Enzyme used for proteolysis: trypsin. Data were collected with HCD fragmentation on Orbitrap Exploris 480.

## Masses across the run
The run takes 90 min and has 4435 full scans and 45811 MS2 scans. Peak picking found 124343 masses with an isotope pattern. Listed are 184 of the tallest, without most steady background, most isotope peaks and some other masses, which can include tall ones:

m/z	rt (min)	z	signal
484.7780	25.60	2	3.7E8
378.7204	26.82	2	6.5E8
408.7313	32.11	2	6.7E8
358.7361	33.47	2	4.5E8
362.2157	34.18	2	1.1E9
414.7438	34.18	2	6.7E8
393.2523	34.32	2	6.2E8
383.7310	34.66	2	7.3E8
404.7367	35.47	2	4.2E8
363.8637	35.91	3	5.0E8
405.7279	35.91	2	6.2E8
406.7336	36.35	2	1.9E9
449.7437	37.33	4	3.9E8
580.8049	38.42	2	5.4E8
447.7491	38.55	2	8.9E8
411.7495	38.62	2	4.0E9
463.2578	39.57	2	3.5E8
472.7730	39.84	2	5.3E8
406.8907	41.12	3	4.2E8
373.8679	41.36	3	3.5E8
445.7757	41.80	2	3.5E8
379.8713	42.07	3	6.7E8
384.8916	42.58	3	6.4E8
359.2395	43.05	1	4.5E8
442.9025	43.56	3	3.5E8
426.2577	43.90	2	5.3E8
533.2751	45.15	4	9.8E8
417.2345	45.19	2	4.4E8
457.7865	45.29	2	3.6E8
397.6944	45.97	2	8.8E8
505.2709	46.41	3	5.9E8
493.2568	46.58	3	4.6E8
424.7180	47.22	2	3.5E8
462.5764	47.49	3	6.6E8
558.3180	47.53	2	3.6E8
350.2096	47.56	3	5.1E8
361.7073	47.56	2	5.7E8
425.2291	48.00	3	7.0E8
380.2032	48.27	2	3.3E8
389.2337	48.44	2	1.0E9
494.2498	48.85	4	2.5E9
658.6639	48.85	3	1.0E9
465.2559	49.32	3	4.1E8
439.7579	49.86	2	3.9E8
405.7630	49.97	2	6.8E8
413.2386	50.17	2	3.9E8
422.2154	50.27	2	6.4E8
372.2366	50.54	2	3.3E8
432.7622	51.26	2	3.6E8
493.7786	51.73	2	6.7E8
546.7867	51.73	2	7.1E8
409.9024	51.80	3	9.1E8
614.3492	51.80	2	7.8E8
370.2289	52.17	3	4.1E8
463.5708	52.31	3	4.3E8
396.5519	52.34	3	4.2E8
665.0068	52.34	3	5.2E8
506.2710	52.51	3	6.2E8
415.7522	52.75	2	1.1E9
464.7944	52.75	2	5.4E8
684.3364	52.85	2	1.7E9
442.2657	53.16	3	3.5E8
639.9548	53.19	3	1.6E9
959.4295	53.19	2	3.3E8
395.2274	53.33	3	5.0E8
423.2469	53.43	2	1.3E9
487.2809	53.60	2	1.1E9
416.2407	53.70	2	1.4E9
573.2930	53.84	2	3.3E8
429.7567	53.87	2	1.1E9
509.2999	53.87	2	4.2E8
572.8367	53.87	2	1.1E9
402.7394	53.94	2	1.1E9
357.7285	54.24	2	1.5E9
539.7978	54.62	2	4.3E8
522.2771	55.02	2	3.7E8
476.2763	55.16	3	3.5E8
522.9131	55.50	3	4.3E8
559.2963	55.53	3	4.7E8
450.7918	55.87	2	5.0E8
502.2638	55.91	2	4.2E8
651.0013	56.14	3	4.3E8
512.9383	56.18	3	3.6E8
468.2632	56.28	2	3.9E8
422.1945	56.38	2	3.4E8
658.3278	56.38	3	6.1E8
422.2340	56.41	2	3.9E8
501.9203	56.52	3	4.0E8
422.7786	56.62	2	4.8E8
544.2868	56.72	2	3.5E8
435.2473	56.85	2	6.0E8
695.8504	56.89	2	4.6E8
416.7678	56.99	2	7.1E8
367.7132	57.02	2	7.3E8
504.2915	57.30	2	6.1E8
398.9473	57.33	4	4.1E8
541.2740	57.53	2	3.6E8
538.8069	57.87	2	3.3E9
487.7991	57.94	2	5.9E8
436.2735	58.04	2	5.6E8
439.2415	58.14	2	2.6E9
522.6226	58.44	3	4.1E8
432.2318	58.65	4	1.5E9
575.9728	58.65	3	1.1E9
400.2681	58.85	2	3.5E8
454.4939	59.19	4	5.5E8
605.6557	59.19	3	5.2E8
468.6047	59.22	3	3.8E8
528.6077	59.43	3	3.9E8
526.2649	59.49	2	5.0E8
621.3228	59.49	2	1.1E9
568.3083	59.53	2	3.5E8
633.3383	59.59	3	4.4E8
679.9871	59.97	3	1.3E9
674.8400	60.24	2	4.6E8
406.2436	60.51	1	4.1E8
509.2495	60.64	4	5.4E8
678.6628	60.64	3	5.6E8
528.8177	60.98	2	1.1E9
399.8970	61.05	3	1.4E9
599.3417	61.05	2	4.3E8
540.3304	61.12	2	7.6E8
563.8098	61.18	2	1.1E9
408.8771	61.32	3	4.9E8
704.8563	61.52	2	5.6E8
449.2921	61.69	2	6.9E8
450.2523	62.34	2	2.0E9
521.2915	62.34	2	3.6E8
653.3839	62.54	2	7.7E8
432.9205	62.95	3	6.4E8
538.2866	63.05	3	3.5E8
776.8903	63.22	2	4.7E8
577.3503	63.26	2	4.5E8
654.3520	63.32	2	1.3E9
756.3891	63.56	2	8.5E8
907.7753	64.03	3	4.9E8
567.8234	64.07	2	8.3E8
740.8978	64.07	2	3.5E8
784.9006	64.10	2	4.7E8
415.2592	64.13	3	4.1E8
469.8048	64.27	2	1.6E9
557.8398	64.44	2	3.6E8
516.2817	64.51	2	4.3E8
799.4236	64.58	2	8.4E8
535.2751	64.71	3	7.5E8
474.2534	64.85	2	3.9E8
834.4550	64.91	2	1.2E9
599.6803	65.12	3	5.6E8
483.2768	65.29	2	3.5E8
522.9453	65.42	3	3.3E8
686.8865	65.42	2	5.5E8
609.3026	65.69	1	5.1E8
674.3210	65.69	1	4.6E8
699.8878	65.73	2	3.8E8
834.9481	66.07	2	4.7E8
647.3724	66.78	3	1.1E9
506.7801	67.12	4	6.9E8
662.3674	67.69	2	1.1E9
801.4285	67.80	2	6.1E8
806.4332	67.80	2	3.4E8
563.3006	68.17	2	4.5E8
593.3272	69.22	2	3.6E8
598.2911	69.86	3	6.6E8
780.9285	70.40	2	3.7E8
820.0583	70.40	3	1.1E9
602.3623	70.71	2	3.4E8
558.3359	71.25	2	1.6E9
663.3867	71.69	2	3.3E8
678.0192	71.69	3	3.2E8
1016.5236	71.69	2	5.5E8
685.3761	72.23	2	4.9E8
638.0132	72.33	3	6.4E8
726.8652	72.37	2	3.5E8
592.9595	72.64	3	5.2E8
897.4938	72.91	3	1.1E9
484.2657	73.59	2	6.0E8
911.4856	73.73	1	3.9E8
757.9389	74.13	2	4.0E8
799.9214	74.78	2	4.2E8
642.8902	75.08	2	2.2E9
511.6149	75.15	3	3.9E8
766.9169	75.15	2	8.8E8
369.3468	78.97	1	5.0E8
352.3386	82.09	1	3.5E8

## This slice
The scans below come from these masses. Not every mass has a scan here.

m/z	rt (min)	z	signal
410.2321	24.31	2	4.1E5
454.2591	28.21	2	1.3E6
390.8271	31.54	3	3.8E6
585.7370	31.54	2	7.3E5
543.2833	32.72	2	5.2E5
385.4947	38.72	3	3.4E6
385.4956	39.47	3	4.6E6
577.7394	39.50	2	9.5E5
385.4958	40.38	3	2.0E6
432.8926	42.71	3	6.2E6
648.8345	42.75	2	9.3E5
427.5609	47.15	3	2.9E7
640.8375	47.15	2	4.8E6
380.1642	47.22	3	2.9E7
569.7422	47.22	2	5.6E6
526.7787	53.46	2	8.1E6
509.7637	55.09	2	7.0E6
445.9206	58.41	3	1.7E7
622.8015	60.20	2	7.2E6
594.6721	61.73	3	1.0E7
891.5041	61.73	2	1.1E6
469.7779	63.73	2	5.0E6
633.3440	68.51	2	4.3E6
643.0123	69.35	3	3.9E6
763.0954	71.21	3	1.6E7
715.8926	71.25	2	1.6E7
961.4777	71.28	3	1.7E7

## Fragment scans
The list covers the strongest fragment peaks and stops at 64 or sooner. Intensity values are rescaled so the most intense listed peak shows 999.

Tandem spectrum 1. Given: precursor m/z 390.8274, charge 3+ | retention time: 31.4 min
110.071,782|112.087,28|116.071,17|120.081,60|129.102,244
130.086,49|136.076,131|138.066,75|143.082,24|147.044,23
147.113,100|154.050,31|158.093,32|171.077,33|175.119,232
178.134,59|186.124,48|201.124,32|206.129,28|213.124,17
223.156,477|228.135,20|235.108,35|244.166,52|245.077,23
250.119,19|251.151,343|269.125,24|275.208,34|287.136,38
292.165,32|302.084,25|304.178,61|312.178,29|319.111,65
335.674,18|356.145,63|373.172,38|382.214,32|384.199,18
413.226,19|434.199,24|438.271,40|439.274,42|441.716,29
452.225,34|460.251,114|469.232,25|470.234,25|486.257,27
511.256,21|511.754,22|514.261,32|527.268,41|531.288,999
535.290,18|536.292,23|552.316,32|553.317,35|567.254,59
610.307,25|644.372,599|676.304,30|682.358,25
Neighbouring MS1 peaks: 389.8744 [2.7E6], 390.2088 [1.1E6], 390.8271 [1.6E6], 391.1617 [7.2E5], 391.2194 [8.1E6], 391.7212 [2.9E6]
Ions assigned:
175.119,y1 +R
312.178,y2 +H
413.226,y3 +T
527.268,y4 +N
158.093,y1-NH3
610.307,y5-CH4SO
171.077,b2-CH4SO
110.071,imm. H
112.087,imm. R-NH3
120.081,imm. F
Candidate: SM[+15.9949]DFM[+15.9949]NTHR [strong]

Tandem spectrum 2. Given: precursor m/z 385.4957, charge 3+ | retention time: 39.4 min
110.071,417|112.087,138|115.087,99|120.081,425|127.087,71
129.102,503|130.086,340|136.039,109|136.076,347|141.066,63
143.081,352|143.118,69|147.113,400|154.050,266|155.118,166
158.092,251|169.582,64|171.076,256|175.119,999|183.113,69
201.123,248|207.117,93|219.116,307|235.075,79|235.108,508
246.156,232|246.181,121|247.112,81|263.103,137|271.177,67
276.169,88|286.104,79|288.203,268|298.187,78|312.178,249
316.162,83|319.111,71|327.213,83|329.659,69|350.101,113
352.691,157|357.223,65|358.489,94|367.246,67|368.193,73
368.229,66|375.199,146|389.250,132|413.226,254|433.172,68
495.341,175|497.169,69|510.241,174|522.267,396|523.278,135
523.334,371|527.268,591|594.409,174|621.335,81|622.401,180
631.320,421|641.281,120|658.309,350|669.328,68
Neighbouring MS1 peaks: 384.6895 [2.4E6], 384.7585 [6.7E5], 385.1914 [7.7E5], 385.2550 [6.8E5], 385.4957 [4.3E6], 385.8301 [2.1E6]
Relative to scan 1, the neutral mass is about 16.00 Da lighter. Recurring here: that scan's y1, y2, y3 and y4.
Ions assigned:
175.119,y1 +R
312.178,y2 +H
413.226,y3 +T
207.117,y3^2
527.268,y4 +N
658.309,y5 +M
329.659,y5^2
235.075,b2 +SM[+15.9949]
350.101,b3 +D
497.169,b4 +F
158.092,y1-NH3
510.241,y4-NH3
641.281,y5-NH3
171.076,b2-CH4SO
286.104,b3-CH4SO
433.172,b4-CH4SO
110.071,imm. H
112.087,imm. R-NH3
120.081,imm. F
Candidate: SM[+15.9949]DFMNTHR [very strong]

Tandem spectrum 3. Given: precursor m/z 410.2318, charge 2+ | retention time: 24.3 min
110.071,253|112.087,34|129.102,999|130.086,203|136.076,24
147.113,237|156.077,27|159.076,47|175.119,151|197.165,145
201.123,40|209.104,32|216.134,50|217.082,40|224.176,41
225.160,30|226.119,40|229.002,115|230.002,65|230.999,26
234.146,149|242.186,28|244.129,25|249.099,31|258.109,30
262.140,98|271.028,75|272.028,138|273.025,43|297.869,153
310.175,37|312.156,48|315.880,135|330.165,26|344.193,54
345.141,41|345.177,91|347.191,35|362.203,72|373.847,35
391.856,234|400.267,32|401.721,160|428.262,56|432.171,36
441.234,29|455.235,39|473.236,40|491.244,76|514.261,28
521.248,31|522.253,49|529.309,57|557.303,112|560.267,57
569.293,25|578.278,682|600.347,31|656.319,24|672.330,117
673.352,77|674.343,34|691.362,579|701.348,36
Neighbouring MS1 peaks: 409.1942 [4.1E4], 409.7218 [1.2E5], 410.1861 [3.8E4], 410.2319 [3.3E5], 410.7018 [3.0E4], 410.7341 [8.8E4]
Ions assigned:
147.113,y1 +K
234.146,y2 +S
362.203,y3 +Q
491.244,y4 +E
578.278,y5 +S
691.362,y6 +L
242.186,b2 +KL
673.352,b6
129.102,y1-H2O
130.086,y1-NH3
216.134,y2-H2O
344.193,y3-H2O
345.177,y3-NH3
473.236,y4-H2O
560.267,y5-H2O
224.176,b2-H2O
225.160,b2-NH3
441.234,b4-NH3
569.293,b5-NH3
656.319,b6-NH3
401.721,p-NH3^2
201.123,internal-LS
217.082,internal-SE
258.109,internal-EQ
312.156,internal-LSE-H2O
330.165,internal-LSE
345.141,internal-SEQ
432.171,internal-SEQS
Candidate: KLSEQSK [very strong]

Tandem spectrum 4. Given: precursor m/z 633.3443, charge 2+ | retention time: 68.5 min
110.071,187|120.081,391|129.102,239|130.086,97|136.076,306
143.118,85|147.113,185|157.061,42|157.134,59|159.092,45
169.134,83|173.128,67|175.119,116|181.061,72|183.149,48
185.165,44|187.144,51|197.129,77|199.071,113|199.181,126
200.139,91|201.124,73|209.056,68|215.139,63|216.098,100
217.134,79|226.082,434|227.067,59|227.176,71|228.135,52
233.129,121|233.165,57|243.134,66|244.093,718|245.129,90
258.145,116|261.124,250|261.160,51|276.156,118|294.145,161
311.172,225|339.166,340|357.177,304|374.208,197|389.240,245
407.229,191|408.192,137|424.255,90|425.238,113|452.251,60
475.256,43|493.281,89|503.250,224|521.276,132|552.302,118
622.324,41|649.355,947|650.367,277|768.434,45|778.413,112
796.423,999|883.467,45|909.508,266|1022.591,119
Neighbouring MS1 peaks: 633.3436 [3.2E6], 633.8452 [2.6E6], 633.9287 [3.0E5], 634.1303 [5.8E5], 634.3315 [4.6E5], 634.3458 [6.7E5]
Ions assigned:
147.113,y1 +K
276.156,y2 +E
389.240,y3 +L
552.302,y4 +Y
649.355,y5 +P
796.423,y6 +F
909.508,y7 +I
1022.591,y8 +L
244.093,b2 +EN
357.177,b3 +L
129.102,y1-H2O
130.086,y1-NH3
258.145,y2-H2O
778.413,y6-H2O
226.082,b2-H2O
227.067,b2-NH3
339.166,b3-H2O
452.251,b4-H2O
216.098,a2
199.181,internal-LI-CO
200.139,internal-NL-CO
215.139,internal-LE-CO
217.134,internal-FP-CO
227.176,internal-LI
228.135,internal-NL
233.129,internal-PY-CO
233.165,internal-IF-CO
243.134,internal-LE
245.129,internal-FP
261.124,internal-PY
261.160,internal-IF
374.208,internal-PYL
408.192,internal-FPY
503.250,internal-PYLE
521.276,internal-IFPY
120.081,imm. F
136.076,imm. Y
Candidate: ENLIFPYLEK [very strong]

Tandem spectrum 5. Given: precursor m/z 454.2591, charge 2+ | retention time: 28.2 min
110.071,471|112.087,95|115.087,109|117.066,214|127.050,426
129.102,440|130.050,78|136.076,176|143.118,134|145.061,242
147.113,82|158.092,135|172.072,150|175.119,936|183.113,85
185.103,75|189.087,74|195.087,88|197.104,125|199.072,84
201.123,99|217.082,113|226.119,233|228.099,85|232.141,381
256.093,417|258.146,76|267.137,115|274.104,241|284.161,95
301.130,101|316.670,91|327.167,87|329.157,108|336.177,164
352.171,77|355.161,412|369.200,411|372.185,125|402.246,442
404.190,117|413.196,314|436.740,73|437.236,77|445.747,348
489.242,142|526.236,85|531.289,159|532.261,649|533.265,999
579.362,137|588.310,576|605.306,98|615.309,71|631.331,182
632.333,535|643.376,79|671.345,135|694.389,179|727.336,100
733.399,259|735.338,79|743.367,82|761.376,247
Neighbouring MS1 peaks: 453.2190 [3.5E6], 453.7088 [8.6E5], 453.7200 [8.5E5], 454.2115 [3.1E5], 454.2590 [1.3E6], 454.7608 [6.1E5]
Ions assigned:
175.119,y1 +R
579.362,y4 +IYK
694.389,y5 +D
329.157,b3 +GRD
605.306,b5 +IY
733.399,b6 +K
158.092,y1-NH3
197.104,b2-NH3
445.747,p-NH3^2
112.087,imm. R-NH3
136.076,imm. Y
Candidate: GRDIYKR [strong]

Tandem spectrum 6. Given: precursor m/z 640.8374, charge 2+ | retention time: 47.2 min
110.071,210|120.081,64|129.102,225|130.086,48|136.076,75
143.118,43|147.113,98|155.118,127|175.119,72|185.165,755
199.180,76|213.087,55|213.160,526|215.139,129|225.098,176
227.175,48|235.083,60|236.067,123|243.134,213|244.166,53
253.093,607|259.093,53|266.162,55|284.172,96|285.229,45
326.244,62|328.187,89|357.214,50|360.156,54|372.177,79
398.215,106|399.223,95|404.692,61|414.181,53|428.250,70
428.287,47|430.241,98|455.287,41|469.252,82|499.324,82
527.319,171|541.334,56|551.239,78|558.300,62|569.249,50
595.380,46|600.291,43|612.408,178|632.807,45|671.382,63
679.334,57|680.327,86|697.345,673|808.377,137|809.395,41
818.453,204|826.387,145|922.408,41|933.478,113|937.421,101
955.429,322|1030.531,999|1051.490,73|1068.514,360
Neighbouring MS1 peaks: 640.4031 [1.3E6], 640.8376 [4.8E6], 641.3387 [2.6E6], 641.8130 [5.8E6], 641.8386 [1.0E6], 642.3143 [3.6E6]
Ions assigned:
147.113,y1 +K
284.172,y2 +H
398.215,y3 +N
469.252,y4 +A
600.291,y5 +M
697.345,y6 +P
826.387,y7 +E
955.429,y8 +E
1068.514,y9 +I
213.160,b2 +VI
326.244,b3 +I
455.287,b4 +E
129.102,y1-H2O
130.086,y1-NH3
266.162,y2-H2O
808.377,y7-H2O
404.692,y7-H2O^2
937.421,y8-H2O
1051.490,y9-NH3
185.165,a2
199.180,internal-II-CO
215.139,internal-IE-CO
227.175,internal-II
243.134,internal-IE
259.093,internal-EE
372.177,internal-IEE
414.181,internal-PMAN
551.239,internal-PMANH
110.071,imm. H
Candidate: VIIEEPMANHK [very strong]
Apparently also in the isolation window: DHPDFIQPASR, charge 2, m/z 641.81; its peaks: y1 175.119, b2 253.093, y4 430.241, y5 558.300, y6 671.382, y7 818.453, y8 933.478, y9 1030.531

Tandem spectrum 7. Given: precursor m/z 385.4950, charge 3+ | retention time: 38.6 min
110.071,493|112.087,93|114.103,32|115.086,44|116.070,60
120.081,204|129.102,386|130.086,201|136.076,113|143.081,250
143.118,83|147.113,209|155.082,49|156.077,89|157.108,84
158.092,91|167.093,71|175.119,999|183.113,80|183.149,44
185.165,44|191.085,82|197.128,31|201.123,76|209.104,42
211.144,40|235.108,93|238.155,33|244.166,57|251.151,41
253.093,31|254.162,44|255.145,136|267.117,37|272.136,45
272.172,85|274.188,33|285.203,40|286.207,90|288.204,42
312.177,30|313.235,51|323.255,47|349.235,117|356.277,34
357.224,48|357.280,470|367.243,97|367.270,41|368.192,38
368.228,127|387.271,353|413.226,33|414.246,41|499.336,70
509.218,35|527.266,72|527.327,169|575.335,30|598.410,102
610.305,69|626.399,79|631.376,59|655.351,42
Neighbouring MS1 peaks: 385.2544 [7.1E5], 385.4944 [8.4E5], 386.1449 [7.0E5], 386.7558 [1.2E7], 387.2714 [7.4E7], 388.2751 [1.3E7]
Same precursor as scan 2. A modification may sit on another residue here, which would move the fragments between the two sites. The peaks in common include scan 2's y1, y2, y3 and y4.
Ions assigned:
175.119,y1 +R
312.177,y2 +H
413.226,y3 +T
527.266,y4 +N
157.108,y1-H2O
158.092,y1-NH3
610.305,y5-CH4SO
191.085,a2
110.071,imm. H
112.087,imm. R-NH3
120.081,imm. F
Candidate: SMDFM[+15.9949]NTHR [moderate]

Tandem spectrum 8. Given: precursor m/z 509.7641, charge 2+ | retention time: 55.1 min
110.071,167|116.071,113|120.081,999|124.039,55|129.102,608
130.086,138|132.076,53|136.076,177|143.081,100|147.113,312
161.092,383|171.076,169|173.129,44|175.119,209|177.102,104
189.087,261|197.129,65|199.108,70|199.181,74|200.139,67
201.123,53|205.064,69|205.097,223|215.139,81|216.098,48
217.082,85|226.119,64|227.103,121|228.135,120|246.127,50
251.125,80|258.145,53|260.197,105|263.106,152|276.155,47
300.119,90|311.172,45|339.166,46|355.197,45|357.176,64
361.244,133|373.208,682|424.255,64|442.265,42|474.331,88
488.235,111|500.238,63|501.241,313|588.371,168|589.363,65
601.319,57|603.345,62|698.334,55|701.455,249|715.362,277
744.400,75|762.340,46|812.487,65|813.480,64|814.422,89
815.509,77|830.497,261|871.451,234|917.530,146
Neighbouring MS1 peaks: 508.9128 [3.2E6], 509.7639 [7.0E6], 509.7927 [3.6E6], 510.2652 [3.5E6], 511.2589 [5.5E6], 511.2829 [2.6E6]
Ions assigned:
147.113,y1 +K
276.155,y2 +E
373.208,y3 +P
488.235,y4 +D
601.319,y5 +L
715.362,y6 +N
814.422,y7 +V
871.451,y8 +G
205.097,b2 +FG
129.102,y1-H2O
130.086,y1-NH3
258.145,y2-H2O
355.197,y3-H2O
698.334,y6-NH3
177.102,a2
199.108,internal-PE-CO
200.139,internal-NL-CO
227.103,internal-PE
228.135,internal-NL
120.081,imm. F
Candidate: FGVNLDPEK [very strong]

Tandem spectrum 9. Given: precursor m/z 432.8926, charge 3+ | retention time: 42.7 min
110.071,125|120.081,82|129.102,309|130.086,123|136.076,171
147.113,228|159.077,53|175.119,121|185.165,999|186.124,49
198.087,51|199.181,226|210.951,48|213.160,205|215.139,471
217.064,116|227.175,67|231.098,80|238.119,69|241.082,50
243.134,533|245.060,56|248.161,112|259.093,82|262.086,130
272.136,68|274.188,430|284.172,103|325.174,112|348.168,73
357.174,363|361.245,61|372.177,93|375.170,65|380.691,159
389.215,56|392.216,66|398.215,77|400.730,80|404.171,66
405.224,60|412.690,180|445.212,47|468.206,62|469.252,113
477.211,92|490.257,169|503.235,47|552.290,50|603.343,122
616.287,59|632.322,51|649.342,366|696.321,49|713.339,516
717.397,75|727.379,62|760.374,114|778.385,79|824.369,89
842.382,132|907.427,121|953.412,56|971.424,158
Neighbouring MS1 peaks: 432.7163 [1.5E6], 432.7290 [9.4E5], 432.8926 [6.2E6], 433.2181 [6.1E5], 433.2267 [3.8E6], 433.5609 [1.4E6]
Against scan 6, this peptide measures about 16.00 Da heavier. The peaks in common include scan 6's b2, y1, y2, y3 and y4. Moved by the same mass: scan 6's y5 to 616.287, y6 to 713.339, y7 to 842.382, y8 to 971.424.
Ions assigned:
147.113,y1 +K
284.172,y2 +H
398.215,y3 +N
469.252,y4 +A
616.287,y5 +M[+15.9949]
713.339,y6 +P
357.174,y6^2
842.382,y7 +E
971.424,y8 +E
213.160,b2 +VI
129.102,y1-H2O
130.086,y1-NH3
552.290,y5-CH4SO
649.342,y6-CH4SO
325.174,y6-CH4SO^2
778.385,y7-CH4SO
824.369,y7-H2O
412.690,y7-H2O^2
907.427,y8-CH4SO
953.412,y8-H2O
477.211,y8-H2O^2
185.165,a2
372.177,internal-IEE
110.071,imm. H
Candidate: VIIEEPM[+15.9949]ANHK [very strong]

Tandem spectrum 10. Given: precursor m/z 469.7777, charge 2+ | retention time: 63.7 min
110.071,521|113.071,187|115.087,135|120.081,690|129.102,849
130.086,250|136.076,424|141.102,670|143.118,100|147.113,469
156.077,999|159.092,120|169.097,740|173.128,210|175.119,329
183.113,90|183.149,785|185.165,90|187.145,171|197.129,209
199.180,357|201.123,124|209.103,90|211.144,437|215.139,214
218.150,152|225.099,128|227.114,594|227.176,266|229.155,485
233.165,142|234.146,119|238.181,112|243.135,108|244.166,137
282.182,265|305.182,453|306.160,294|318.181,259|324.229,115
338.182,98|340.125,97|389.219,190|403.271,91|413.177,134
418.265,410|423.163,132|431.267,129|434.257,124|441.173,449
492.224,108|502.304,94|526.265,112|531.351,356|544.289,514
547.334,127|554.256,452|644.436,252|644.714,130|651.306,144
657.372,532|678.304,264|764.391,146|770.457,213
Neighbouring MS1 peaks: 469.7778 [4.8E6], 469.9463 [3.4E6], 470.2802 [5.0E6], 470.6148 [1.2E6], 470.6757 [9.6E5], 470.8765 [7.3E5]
Ions assigned:
156.077,y1 +H
227.114,y2 +A
544.289,y5 +GFI
657.372,y6 +I
770.457,y7 +I
434.257,y8^2 +P
169.097,b2 +AP
282.182,b3 +I
209.103,y2-H2O
141.102,a2
318.181,internal-IGF
324.229,internal-PII
389.219,internal-GFIA
431.267,internal-IIGF
110.071,imm. H
120.081,imm. F
Candidate: APIIGFIAH [very strong]

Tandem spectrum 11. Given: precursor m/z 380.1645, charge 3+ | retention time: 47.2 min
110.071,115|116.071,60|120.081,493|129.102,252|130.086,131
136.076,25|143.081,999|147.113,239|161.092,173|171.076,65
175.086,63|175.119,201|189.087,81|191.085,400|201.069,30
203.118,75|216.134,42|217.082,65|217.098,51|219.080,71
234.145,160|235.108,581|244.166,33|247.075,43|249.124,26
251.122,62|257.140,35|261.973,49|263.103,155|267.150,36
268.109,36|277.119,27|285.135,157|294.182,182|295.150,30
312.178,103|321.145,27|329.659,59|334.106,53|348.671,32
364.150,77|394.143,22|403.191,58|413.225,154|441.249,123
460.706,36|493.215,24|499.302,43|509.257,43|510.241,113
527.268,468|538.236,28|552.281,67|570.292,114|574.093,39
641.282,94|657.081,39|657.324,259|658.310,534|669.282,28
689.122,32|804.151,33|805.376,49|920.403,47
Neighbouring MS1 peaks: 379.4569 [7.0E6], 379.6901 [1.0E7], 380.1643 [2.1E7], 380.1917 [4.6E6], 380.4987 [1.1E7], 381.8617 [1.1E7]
Relative to scan 2, the neutral mass is about 15.99 Da lighter. Shared peaks include scan 2's y1, y2, y3, y4, y5 and y5^2. Shifted by that mass: that scan's b2 to 219.080, b3 to 334.106.
Ions assigned:
175.119,y1 +R
312.178,y2 +H
413.225,y3 +T
527.268,y4 +N
658.310,y5 +M
329.659,y5^2
805.376,y6 +F
403.191,y6^2
920.403,y7 +D
460.706,y7^2
219.080,b2 +SM
334.106,b3 +D
295.150,y2-NH3
509.257,y4-H2O
510.241,y4-NH3
641.282,y5-NH3
321.145,y5-NH3^2
201.069,b2-H2O
191.085,a2
394.143,internal-MDF
110.071,imm. H
120.081,imm. F
Candidate: SMDFMNTHR [very strong]

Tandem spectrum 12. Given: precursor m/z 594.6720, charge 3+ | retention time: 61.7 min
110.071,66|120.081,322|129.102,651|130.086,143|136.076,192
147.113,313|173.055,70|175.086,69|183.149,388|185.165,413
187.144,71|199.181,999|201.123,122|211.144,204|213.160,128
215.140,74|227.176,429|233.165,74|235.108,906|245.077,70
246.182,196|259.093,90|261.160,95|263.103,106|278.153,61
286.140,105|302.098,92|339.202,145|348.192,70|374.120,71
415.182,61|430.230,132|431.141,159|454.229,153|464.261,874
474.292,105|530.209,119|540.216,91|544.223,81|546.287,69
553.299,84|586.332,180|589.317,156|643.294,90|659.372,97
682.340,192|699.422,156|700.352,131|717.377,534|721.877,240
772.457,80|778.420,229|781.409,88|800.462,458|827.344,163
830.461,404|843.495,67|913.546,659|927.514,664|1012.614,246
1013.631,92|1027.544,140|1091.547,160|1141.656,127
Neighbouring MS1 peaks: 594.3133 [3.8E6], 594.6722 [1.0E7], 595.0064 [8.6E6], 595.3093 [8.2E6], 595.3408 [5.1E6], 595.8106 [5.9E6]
Ions assigned:
147.113,y1 +K
430.230,y4 +PAD
586.332,y5 +R
800.462,y7 +TI
913.546,y8 +L
1012.614,y9 +V
1141.656,y10 +E
721.877,y13^2 +GDE
778.420,y14^2 +I
227.176,b2 +LI
129.102,y1-H2O
130.086,y1-NH3
199.181,a2
286.140,internal-IGD
302.098,internal-GDE
374.120,internal-DEE
415.182,internal-IGDE
431.141,internal-GDEE
Candidate: LIIGDEEVLTIRPADK [very strong]
Apparently also in the isolation window: DFPLQDVEVK, charge 2, m/z 595.31; its peaks: y2 246.182, b2 263.103, y4 474.292, y5 589.317, y6 717.377, y7 830.461, y8 927.514

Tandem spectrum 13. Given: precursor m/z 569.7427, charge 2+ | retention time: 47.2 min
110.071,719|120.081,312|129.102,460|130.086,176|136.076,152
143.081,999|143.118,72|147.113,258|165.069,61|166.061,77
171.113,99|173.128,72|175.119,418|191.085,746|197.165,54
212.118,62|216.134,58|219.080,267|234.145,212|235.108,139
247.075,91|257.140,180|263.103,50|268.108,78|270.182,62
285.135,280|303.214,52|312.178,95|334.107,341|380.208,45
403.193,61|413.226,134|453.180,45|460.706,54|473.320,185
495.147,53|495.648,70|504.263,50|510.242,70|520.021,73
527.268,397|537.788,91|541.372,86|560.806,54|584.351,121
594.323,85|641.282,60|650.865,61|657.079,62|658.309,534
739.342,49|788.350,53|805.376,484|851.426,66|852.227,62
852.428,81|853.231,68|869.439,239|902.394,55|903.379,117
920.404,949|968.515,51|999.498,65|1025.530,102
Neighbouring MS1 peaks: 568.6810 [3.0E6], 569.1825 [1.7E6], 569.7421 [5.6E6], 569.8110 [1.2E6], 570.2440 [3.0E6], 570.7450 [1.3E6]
Same neutral mass as scan 11, at another charge and at about the same time. Recurring here: that scan's y2, y3, y4, y5, y6, y6^2, y7 and y7^2.
Ions assigned:
175.119,y1 +R
312.178,y2 +H
413.226,y3 +T
527.268,y4 +N
658.309,y5 +M
805.376,y6 +F
403.193,y6^2
920.404,y7 +D
460.706,y7^2
219.080,b2 +SM
334.107,b3 +D
510.242,y4-NH3
641.282,y5-NH3
788.350,y6-NH3
902.394,y7-H2O
903.379,y7-NH3
191.085,a2
235.108,internal-DF-CO
247.075,internal-MD
263.103,internal-DF
110.071,imm. H
120.081,imm. F
Candidate: SMDFMNTHR [very strong]

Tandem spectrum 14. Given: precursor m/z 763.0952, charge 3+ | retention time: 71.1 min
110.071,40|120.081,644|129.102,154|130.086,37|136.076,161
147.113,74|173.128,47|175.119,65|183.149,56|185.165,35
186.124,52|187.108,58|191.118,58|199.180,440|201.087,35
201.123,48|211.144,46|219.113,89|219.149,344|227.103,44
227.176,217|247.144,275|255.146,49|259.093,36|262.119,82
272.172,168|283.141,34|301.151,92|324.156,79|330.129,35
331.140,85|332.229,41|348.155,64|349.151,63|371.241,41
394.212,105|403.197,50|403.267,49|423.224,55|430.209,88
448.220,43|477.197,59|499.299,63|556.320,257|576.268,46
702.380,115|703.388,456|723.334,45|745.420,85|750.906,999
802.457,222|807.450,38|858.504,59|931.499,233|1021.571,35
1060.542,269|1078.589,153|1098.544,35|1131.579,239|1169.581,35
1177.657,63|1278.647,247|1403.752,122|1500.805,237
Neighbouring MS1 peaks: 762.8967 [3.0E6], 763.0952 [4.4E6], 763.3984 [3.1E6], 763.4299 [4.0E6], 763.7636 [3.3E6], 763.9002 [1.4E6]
Ions assigned:
147.113,y1 +K
332.229,y3 +GK
403.267,y4 +A
745.420,y7 +NEV
858.504,y8 +I
1021.571,y9 +Y
1078.589,y10 +G
1177.657,y11 +V
1403.752,y13 +PE
702.380,y13^2
1500.805,y14 +P
750.906,y14^2
807.450,y15^2 +I
227.176,b2 +LI
129.102,y1-H2O
130.086,y1-NH3
199.180,a2
183.149,internal-IP-CO
186.124,internal-GK
187.108,internal-SV
211.144,internal-IP
227.103,internal-PE
262.119,internal-FN
283.141,internal-NSV-H2O
301.151,internal-NSV
324.156,internal-PPE
331.140,internal-FNS-H2O
349.151,internal-FNS
423.224,internal-PPEV
448.220,internal-FNSV
120.081,imm. F
136.076,imm. Y
Candidate: LIFNSVIPPEVGYINEVAGKK [very strong]
Apparently also in the isolation window: FVFAEEVFGGAVPR, charge 2, m/z 762.90; its peaks: y1 175.119, b2 247.144, y2 272.172, y3 371.241, b3 394.212, y5 499.299, y6 556.320, y7 703.388, b6 723.334, y8 802.457, y9 931.499, y10 1060.542, y11 1131.579, y12 1278.647

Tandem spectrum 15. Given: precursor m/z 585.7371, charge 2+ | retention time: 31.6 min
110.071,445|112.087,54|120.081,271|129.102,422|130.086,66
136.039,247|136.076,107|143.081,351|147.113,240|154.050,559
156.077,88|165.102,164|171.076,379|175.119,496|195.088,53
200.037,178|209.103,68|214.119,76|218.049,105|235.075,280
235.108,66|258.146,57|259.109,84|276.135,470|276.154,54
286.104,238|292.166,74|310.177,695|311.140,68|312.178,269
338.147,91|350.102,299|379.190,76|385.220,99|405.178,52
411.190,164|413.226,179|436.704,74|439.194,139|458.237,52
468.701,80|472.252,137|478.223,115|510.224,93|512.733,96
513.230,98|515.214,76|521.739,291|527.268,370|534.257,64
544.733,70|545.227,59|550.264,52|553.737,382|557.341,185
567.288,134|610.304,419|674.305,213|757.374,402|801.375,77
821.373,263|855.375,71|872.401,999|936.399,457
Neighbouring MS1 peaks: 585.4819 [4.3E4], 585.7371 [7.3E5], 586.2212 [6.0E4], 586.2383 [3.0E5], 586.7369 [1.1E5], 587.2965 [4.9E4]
Same neutral mass as scan 1, at another charge and at about the same time. Shared peaks include that scan's y1, y2, y3 and y4.
Ions assigned:
175.119,y1 +R
312.178,y2 +H
413.226,y3 +T
527.268,y4 +N
674.305,y5 +M[+15.9949]
821.373,y6 +F
411.190,y6^2
936.399,y7 +D
468.701,y7^2
235.075,b2 +SM[+15.9949]
350.102,b3 +D
610.304,y5-CH4SO
757.374,y6-CH4SO
379.190,y6-CH4SO^2
872.401,y7-CH4SO
436.704,y7-CH4SO^2
171.076,b2-CH4SO
286.104,b3-CH4SO
553.737,p-CH4SO^2
110.071,imm. H
112.087,imm. R-NH3
120.081,imm. F
Candidate: SM[+15.9949]DFM[+15.9949]NTHR [very strong]

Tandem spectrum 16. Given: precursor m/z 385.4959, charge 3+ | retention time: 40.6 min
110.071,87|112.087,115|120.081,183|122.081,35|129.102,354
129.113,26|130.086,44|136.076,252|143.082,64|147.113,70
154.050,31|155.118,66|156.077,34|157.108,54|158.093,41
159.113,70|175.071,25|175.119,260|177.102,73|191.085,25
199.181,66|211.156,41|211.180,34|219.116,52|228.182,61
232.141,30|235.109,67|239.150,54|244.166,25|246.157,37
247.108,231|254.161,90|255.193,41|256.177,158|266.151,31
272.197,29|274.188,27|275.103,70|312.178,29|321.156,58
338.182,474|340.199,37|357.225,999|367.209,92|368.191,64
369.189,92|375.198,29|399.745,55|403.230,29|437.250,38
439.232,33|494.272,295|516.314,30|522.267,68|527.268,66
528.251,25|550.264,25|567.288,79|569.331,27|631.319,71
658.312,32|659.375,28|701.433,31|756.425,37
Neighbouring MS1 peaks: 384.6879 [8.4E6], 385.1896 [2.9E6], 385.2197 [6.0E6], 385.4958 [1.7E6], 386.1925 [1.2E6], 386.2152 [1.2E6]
Same precursor as scan 2. A modification may sit on another residue here, which would move the fragments between the two sites. Shared peaks include that scan's y1, y2 and y4.
Ions assigned:
175.119,y1 +R
312.178,y2 +H
527.268,y4 +NT
157.108,y1-H2O
158.093,y1-NH3
191.085,a2
110.071,imm. H
112.087,imm. R-NH3
120.081,imm. F
129.113,imm. R
Candidate: SMDFM[+15.9949]NTHR [moderate]; SM[+15.9949]DFMNTHR [very weak]
Too few site-determining ions to place the modification firmly.

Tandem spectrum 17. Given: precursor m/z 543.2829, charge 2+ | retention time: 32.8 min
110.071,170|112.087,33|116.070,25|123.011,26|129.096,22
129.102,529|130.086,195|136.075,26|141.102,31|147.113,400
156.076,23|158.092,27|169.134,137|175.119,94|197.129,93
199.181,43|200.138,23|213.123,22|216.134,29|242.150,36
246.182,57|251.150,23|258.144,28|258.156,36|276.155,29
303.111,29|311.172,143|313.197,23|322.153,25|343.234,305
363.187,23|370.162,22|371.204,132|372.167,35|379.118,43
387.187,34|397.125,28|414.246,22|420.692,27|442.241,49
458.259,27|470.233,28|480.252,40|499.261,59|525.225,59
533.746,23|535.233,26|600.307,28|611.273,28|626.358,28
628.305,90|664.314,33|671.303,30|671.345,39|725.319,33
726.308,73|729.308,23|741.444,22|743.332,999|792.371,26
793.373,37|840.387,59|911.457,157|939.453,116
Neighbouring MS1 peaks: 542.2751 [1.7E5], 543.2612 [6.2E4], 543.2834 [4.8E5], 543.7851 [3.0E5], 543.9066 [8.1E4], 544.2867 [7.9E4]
Ions assigned:
147.113,y1 +K
246.182,y2 +V
343.234,y3 +P
458.259,y4 +D
371.204,b3 +RVD
499.261,b4 +Q
628.305,b5 +E
743.332,b6 +D
372.167,b6^2
840.387,b7 +P
420.692,b7^2
939.453,b8 +V
470.233,b8^2
129.102,y1-H2O
130.086,y1-NH3
911.457,y8-H2O
611.273,b5-NH3
725.319,b6-H2O
726.308,b6-NH3
600.307,a5
169.134,internal-PV-CO
197.129,internal-PV
112.087,imm. R-NH3
Candidate: RVDQEDPVK [very strong]

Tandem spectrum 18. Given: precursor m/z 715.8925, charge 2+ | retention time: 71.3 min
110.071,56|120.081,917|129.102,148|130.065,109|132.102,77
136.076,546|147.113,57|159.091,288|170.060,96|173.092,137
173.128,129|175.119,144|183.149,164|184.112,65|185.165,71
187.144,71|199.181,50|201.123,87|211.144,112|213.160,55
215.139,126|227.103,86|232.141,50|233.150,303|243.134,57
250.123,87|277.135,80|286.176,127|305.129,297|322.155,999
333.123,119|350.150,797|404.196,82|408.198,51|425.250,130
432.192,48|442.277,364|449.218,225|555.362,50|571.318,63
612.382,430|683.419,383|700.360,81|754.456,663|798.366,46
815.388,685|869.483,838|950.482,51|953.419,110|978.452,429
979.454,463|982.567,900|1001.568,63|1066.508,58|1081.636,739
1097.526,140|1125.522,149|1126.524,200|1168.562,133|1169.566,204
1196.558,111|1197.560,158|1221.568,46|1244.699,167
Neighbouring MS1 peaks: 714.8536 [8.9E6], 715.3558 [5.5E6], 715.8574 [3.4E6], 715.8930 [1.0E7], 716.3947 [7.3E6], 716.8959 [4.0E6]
Ions assigned:
175.119,y1 +R
232.141,y2 +G
442.277,y4 +PL
555.362,y5 +L
612.382,y6 +G
683.419,y7 +A
754.456,y8 +A
869.483,y9 +D
982.567,y10 +I
1081.636,y11 +V
1244.699,y12 +Y
350.150,b2 +WY
449.218,b3 +V
425.250,y4-NH3
322.155,a2
183.149,internal-LP-CO
185.165,internal-VI-CO
211.144,internal-LP
213.160,internal-VI
136.076,imm. Y
159.091,imm. W
Candidate: WYVIDAAGLPLGR [very strong]

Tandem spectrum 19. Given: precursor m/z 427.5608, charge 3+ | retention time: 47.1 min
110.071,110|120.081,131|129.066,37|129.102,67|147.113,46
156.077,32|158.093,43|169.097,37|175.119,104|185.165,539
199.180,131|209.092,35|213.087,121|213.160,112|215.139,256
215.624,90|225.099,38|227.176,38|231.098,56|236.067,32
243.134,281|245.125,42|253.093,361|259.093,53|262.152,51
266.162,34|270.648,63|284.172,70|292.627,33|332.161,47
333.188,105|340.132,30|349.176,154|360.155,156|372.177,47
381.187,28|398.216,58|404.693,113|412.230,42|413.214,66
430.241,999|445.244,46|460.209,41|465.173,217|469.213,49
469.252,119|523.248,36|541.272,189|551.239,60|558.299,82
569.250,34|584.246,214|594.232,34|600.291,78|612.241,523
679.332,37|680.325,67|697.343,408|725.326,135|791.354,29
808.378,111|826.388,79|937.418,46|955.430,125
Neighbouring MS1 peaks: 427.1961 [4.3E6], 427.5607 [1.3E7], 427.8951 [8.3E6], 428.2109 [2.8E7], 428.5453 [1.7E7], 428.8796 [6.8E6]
The same neutral mass as scan 6, in a different charge state and at about the same time. The peaks in common include that scan's y1, y2, y3, y4, y5, y6, y7 and y8.
Ions assigned:
147.113,y1 +K
284.172,y2 +H
398.216,y3 +N
469.252,y4 +A
600.291,y5 +M
697.343,y6 +P
349.176,y6^2
826.388,y7 +E
955.430,y8 +E
213.160,b2 +VI
129.102,y1-H2O
266.162,y2-H2O
381.187,y3-NH3
680.325,y6-NH3
808.378,y7-H2O
404.693,y7-H2O^2
937.418,y8-H2O
469.213,y8-H2O^2
185.165,a2
372.177,internal-IEE
551.239,internal-PMANH
110.071,imm. H
Candidate: VIIEEPMANHK [very strong]
Apparently also in the isolation window: DHPDFIQPASR, charge 3, m/z 428.21; its peaks: y1 175.119, b2 253.093, y2 262.152, y3 333.188, y4 430.241, b4 465.173, y5 558.299, b5 612.241, b6 725.326

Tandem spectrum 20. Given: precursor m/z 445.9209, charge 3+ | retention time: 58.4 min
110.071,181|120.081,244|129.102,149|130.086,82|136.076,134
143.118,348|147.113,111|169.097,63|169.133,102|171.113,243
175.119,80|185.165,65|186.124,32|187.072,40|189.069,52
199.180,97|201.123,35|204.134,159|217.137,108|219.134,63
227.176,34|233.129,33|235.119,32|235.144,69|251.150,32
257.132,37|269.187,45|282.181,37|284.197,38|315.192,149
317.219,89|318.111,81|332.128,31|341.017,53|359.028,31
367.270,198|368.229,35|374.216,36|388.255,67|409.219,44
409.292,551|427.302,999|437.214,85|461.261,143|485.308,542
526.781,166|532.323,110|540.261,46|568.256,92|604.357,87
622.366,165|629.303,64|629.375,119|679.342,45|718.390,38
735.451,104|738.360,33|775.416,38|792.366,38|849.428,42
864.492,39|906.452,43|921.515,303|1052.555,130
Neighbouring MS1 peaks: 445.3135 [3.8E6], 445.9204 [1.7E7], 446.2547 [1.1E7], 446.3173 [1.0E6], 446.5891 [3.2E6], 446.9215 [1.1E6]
Ions assigned:
147.113,y1 +K
204.134,y2 +G
317.219,y3 +L
388.255,y4 +A
485.308,y5 +P
622.366,y6 +H
735.451,y7 +I
368.229,y7^2
864.492,y8 +E
921.515,y9 +G
461.261,y9^2
1052.555,y10 +M
526.781,y10^2
171.113,b2 +IG
284.197,b3 +L
129.102,y1-H2O
130.086,y1-NH3
186.124,y2-H2O
143.118,a2
282.181,internal-PAL
318.111,internal-MGE
437.214,internal-GEIH
110.071,imm. H
Candidate: IGLMGEIHPALGK [very strong]

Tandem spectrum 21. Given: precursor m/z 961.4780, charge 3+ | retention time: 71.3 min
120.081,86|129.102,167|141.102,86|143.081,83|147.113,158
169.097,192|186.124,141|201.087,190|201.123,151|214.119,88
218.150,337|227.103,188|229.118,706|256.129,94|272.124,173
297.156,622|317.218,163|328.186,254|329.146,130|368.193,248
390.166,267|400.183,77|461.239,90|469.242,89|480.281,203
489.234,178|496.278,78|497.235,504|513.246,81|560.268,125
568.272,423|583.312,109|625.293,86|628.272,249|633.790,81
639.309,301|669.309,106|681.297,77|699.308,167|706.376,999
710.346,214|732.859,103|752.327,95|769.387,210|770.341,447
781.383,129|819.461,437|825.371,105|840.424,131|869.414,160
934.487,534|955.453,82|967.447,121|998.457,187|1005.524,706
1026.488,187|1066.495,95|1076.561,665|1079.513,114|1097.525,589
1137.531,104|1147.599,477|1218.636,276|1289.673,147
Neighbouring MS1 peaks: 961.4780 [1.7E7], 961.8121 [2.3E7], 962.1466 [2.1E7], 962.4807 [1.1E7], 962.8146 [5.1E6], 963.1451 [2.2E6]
Ions assigned:
147.113,y1 +K
218.150,y2 +A
317.218,y3 +V
480.281,y4 +Y
706.376,y6 +PE
819.461,y7 +L
934.487,y8 +D
1005.524,y9 +A
1076.561,y10 +A
1147.599,y11 +A
1218.636,y12 +A
1289.673,y13 +A
229.118,b2 +VE
328.186,b3 +V
496.278,b5 +PA
583.312,b6 +S
769.387,b7 +W
840.424,b8 +A
955.453,b9 +D
1026.488,b10 +A
1097.525,b11 +A
129.102,y1-H2O
1079.513,b11-H2O
201.123,a2
141.102,internal-PA-CO
143.081,internal-AA
169.097,internal-PA
201.087,internal-AE
214.119,internal-AAA
227.103,internal-PE
256.129,internal-PAS
272.124,internal-AEA
297.156,internal-PAQ
329.146,internal-QAE
368.193,internal-APAQ
390.166,internal-PEY
400.183,internal-AQAE
489.234,internal-PEYV
497.235,internal-PAQAE
513.246,internal-PASWA
560.268,internal-PEYVA
568.272,internal-PAQAEA
628.272,internal-PASWAD
Candidate: VEVPASWADAAPAQAEAAAAADLPEYVAK [very strong]

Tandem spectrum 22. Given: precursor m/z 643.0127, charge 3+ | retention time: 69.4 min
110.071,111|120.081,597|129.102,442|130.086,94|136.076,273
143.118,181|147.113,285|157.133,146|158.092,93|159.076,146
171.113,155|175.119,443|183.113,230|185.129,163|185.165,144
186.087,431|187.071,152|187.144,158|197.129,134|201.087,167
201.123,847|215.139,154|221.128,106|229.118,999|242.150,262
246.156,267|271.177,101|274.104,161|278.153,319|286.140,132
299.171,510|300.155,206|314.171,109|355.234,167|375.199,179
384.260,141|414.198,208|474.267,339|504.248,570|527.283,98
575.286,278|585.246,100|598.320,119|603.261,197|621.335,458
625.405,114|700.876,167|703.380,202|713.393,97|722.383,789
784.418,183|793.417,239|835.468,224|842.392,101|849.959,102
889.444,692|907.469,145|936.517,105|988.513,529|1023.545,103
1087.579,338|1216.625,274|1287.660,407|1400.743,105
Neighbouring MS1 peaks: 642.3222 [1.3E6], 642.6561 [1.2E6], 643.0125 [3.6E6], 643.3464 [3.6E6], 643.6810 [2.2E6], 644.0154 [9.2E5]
Ions assigned:
147.113,y1 +K
278.153,y2 +M
504.248,y4 +PE
575.286,y5 +A
703.380,y6 +K
889.444,y8 +GE
988.513,y9 +V
1087.579,y10 +V
1216.625,y11 +E
1287.660,y12 +A
1400.743,y13 +I
700.876,y13^2
793.417,y15^2 +GQ
849.959,y16^2 +L
907.469,y17^2 +D
229.118,b2 +ID
527.283,b5 +LGQ
129.102,y1-H2O
130.086,y1-NH3
784.418,y15-H2O^2
201.123,a2
143.118,internal-LG-CO
157.133,internal-IA-CO
158.092,internal-GQ-CO
159.076,internal-GE-CO
171.113,internal-LG
185.129,internal-IA
186.087,internal-GQ
187.071,internal-GE
201.087,internal-AE
242.150,internal-QI
286.140,internal-DLG
299.171,internal-LGQ
300.155,internal-AEV
314.171,internal-IAE
414.198,internal-DLGQ
Candidate: IDLGQIAEVVGEKAPEMK [very strong]

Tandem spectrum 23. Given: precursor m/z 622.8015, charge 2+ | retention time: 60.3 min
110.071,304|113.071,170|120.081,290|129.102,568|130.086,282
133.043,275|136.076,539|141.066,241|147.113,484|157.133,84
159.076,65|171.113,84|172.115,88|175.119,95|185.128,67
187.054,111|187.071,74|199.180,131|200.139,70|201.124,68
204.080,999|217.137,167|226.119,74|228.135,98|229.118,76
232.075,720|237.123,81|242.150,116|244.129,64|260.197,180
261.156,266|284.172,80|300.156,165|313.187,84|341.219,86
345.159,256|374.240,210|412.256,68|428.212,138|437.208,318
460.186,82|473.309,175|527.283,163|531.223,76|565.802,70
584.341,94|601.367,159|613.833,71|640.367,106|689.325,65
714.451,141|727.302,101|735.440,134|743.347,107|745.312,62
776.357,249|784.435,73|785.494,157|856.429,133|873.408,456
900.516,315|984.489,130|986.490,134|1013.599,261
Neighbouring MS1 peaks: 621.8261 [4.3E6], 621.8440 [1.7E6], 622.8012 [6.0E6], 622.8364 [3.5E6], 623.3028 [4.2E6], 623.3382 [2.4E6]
Ions assigned:
147.113,y1 +K
284.172,y2 +H
689.325,y5 +EEF
776.357,y6 +S
873.408,y7 +P
437.208,y7^2
986.490,y8 +I
129.102,y1-H2O
130.086,y1-NH3
727.302,internal-PSEEFH
110.071,imm. H
120.081,imm. F
Candidate: [-17.0265]-QFIPSEEFHK [very strong]

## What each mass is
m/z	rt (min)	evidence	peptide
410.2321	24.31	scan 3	KLSEQSK
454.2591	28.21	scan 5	GRDIYKR
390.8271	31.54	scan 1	SM[+15.9949]DFM[+15.9949]NTHR
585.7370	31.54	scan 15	SM[+15.9949]DFM[+15.9949]NTHR
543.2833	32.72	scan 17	RVDQEDPVK
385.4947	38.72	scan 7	SMDFM[+15.9949]NTHR (uncertain)
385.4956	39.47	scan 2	SM[+15.9949]DFMNTHR
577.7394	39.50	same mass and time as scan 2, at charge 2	SM[+15.9949]DFMNTHR
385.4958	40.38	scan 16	SMDFM[+15.9949]NTHR (site uncertain)
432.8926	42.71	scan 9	VIIEEPM[+15.9949]ANHK
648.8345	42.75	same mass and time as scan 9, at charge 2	VIIEEPM[+15.9949]ANHK
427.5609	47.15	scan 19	VIIEEPMANHK
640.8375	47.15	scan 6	VIIEEPMANHK
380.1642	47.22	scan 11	SMDFMNTHR
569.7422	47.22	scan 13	SMDFMNTHR
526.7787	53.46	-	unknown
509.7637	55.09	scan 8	FGVNLDPEK
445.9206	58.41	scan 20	IGLMGEIHPALGK
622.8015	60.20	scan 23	[-17.0265]-QFIPSEEFHK
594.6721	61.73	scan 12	LIIGDEEVLTIRPADK
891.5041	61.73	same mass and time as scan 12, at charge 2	LIIGDEEVLTIRPADK
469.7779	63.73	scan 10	APIIGFIAH
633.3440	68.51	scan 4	ENLIFPYLEK
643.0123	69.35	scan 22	IDLGQIAEVVGEKAPEMK
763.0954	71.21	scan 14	LIFNSVIPPEVGYINEVAGKK
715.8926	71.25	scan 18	WYVIDAAGLPLGR
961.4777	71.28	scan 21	VEVPASWADAAPAQAEAAAAADLPEYVAK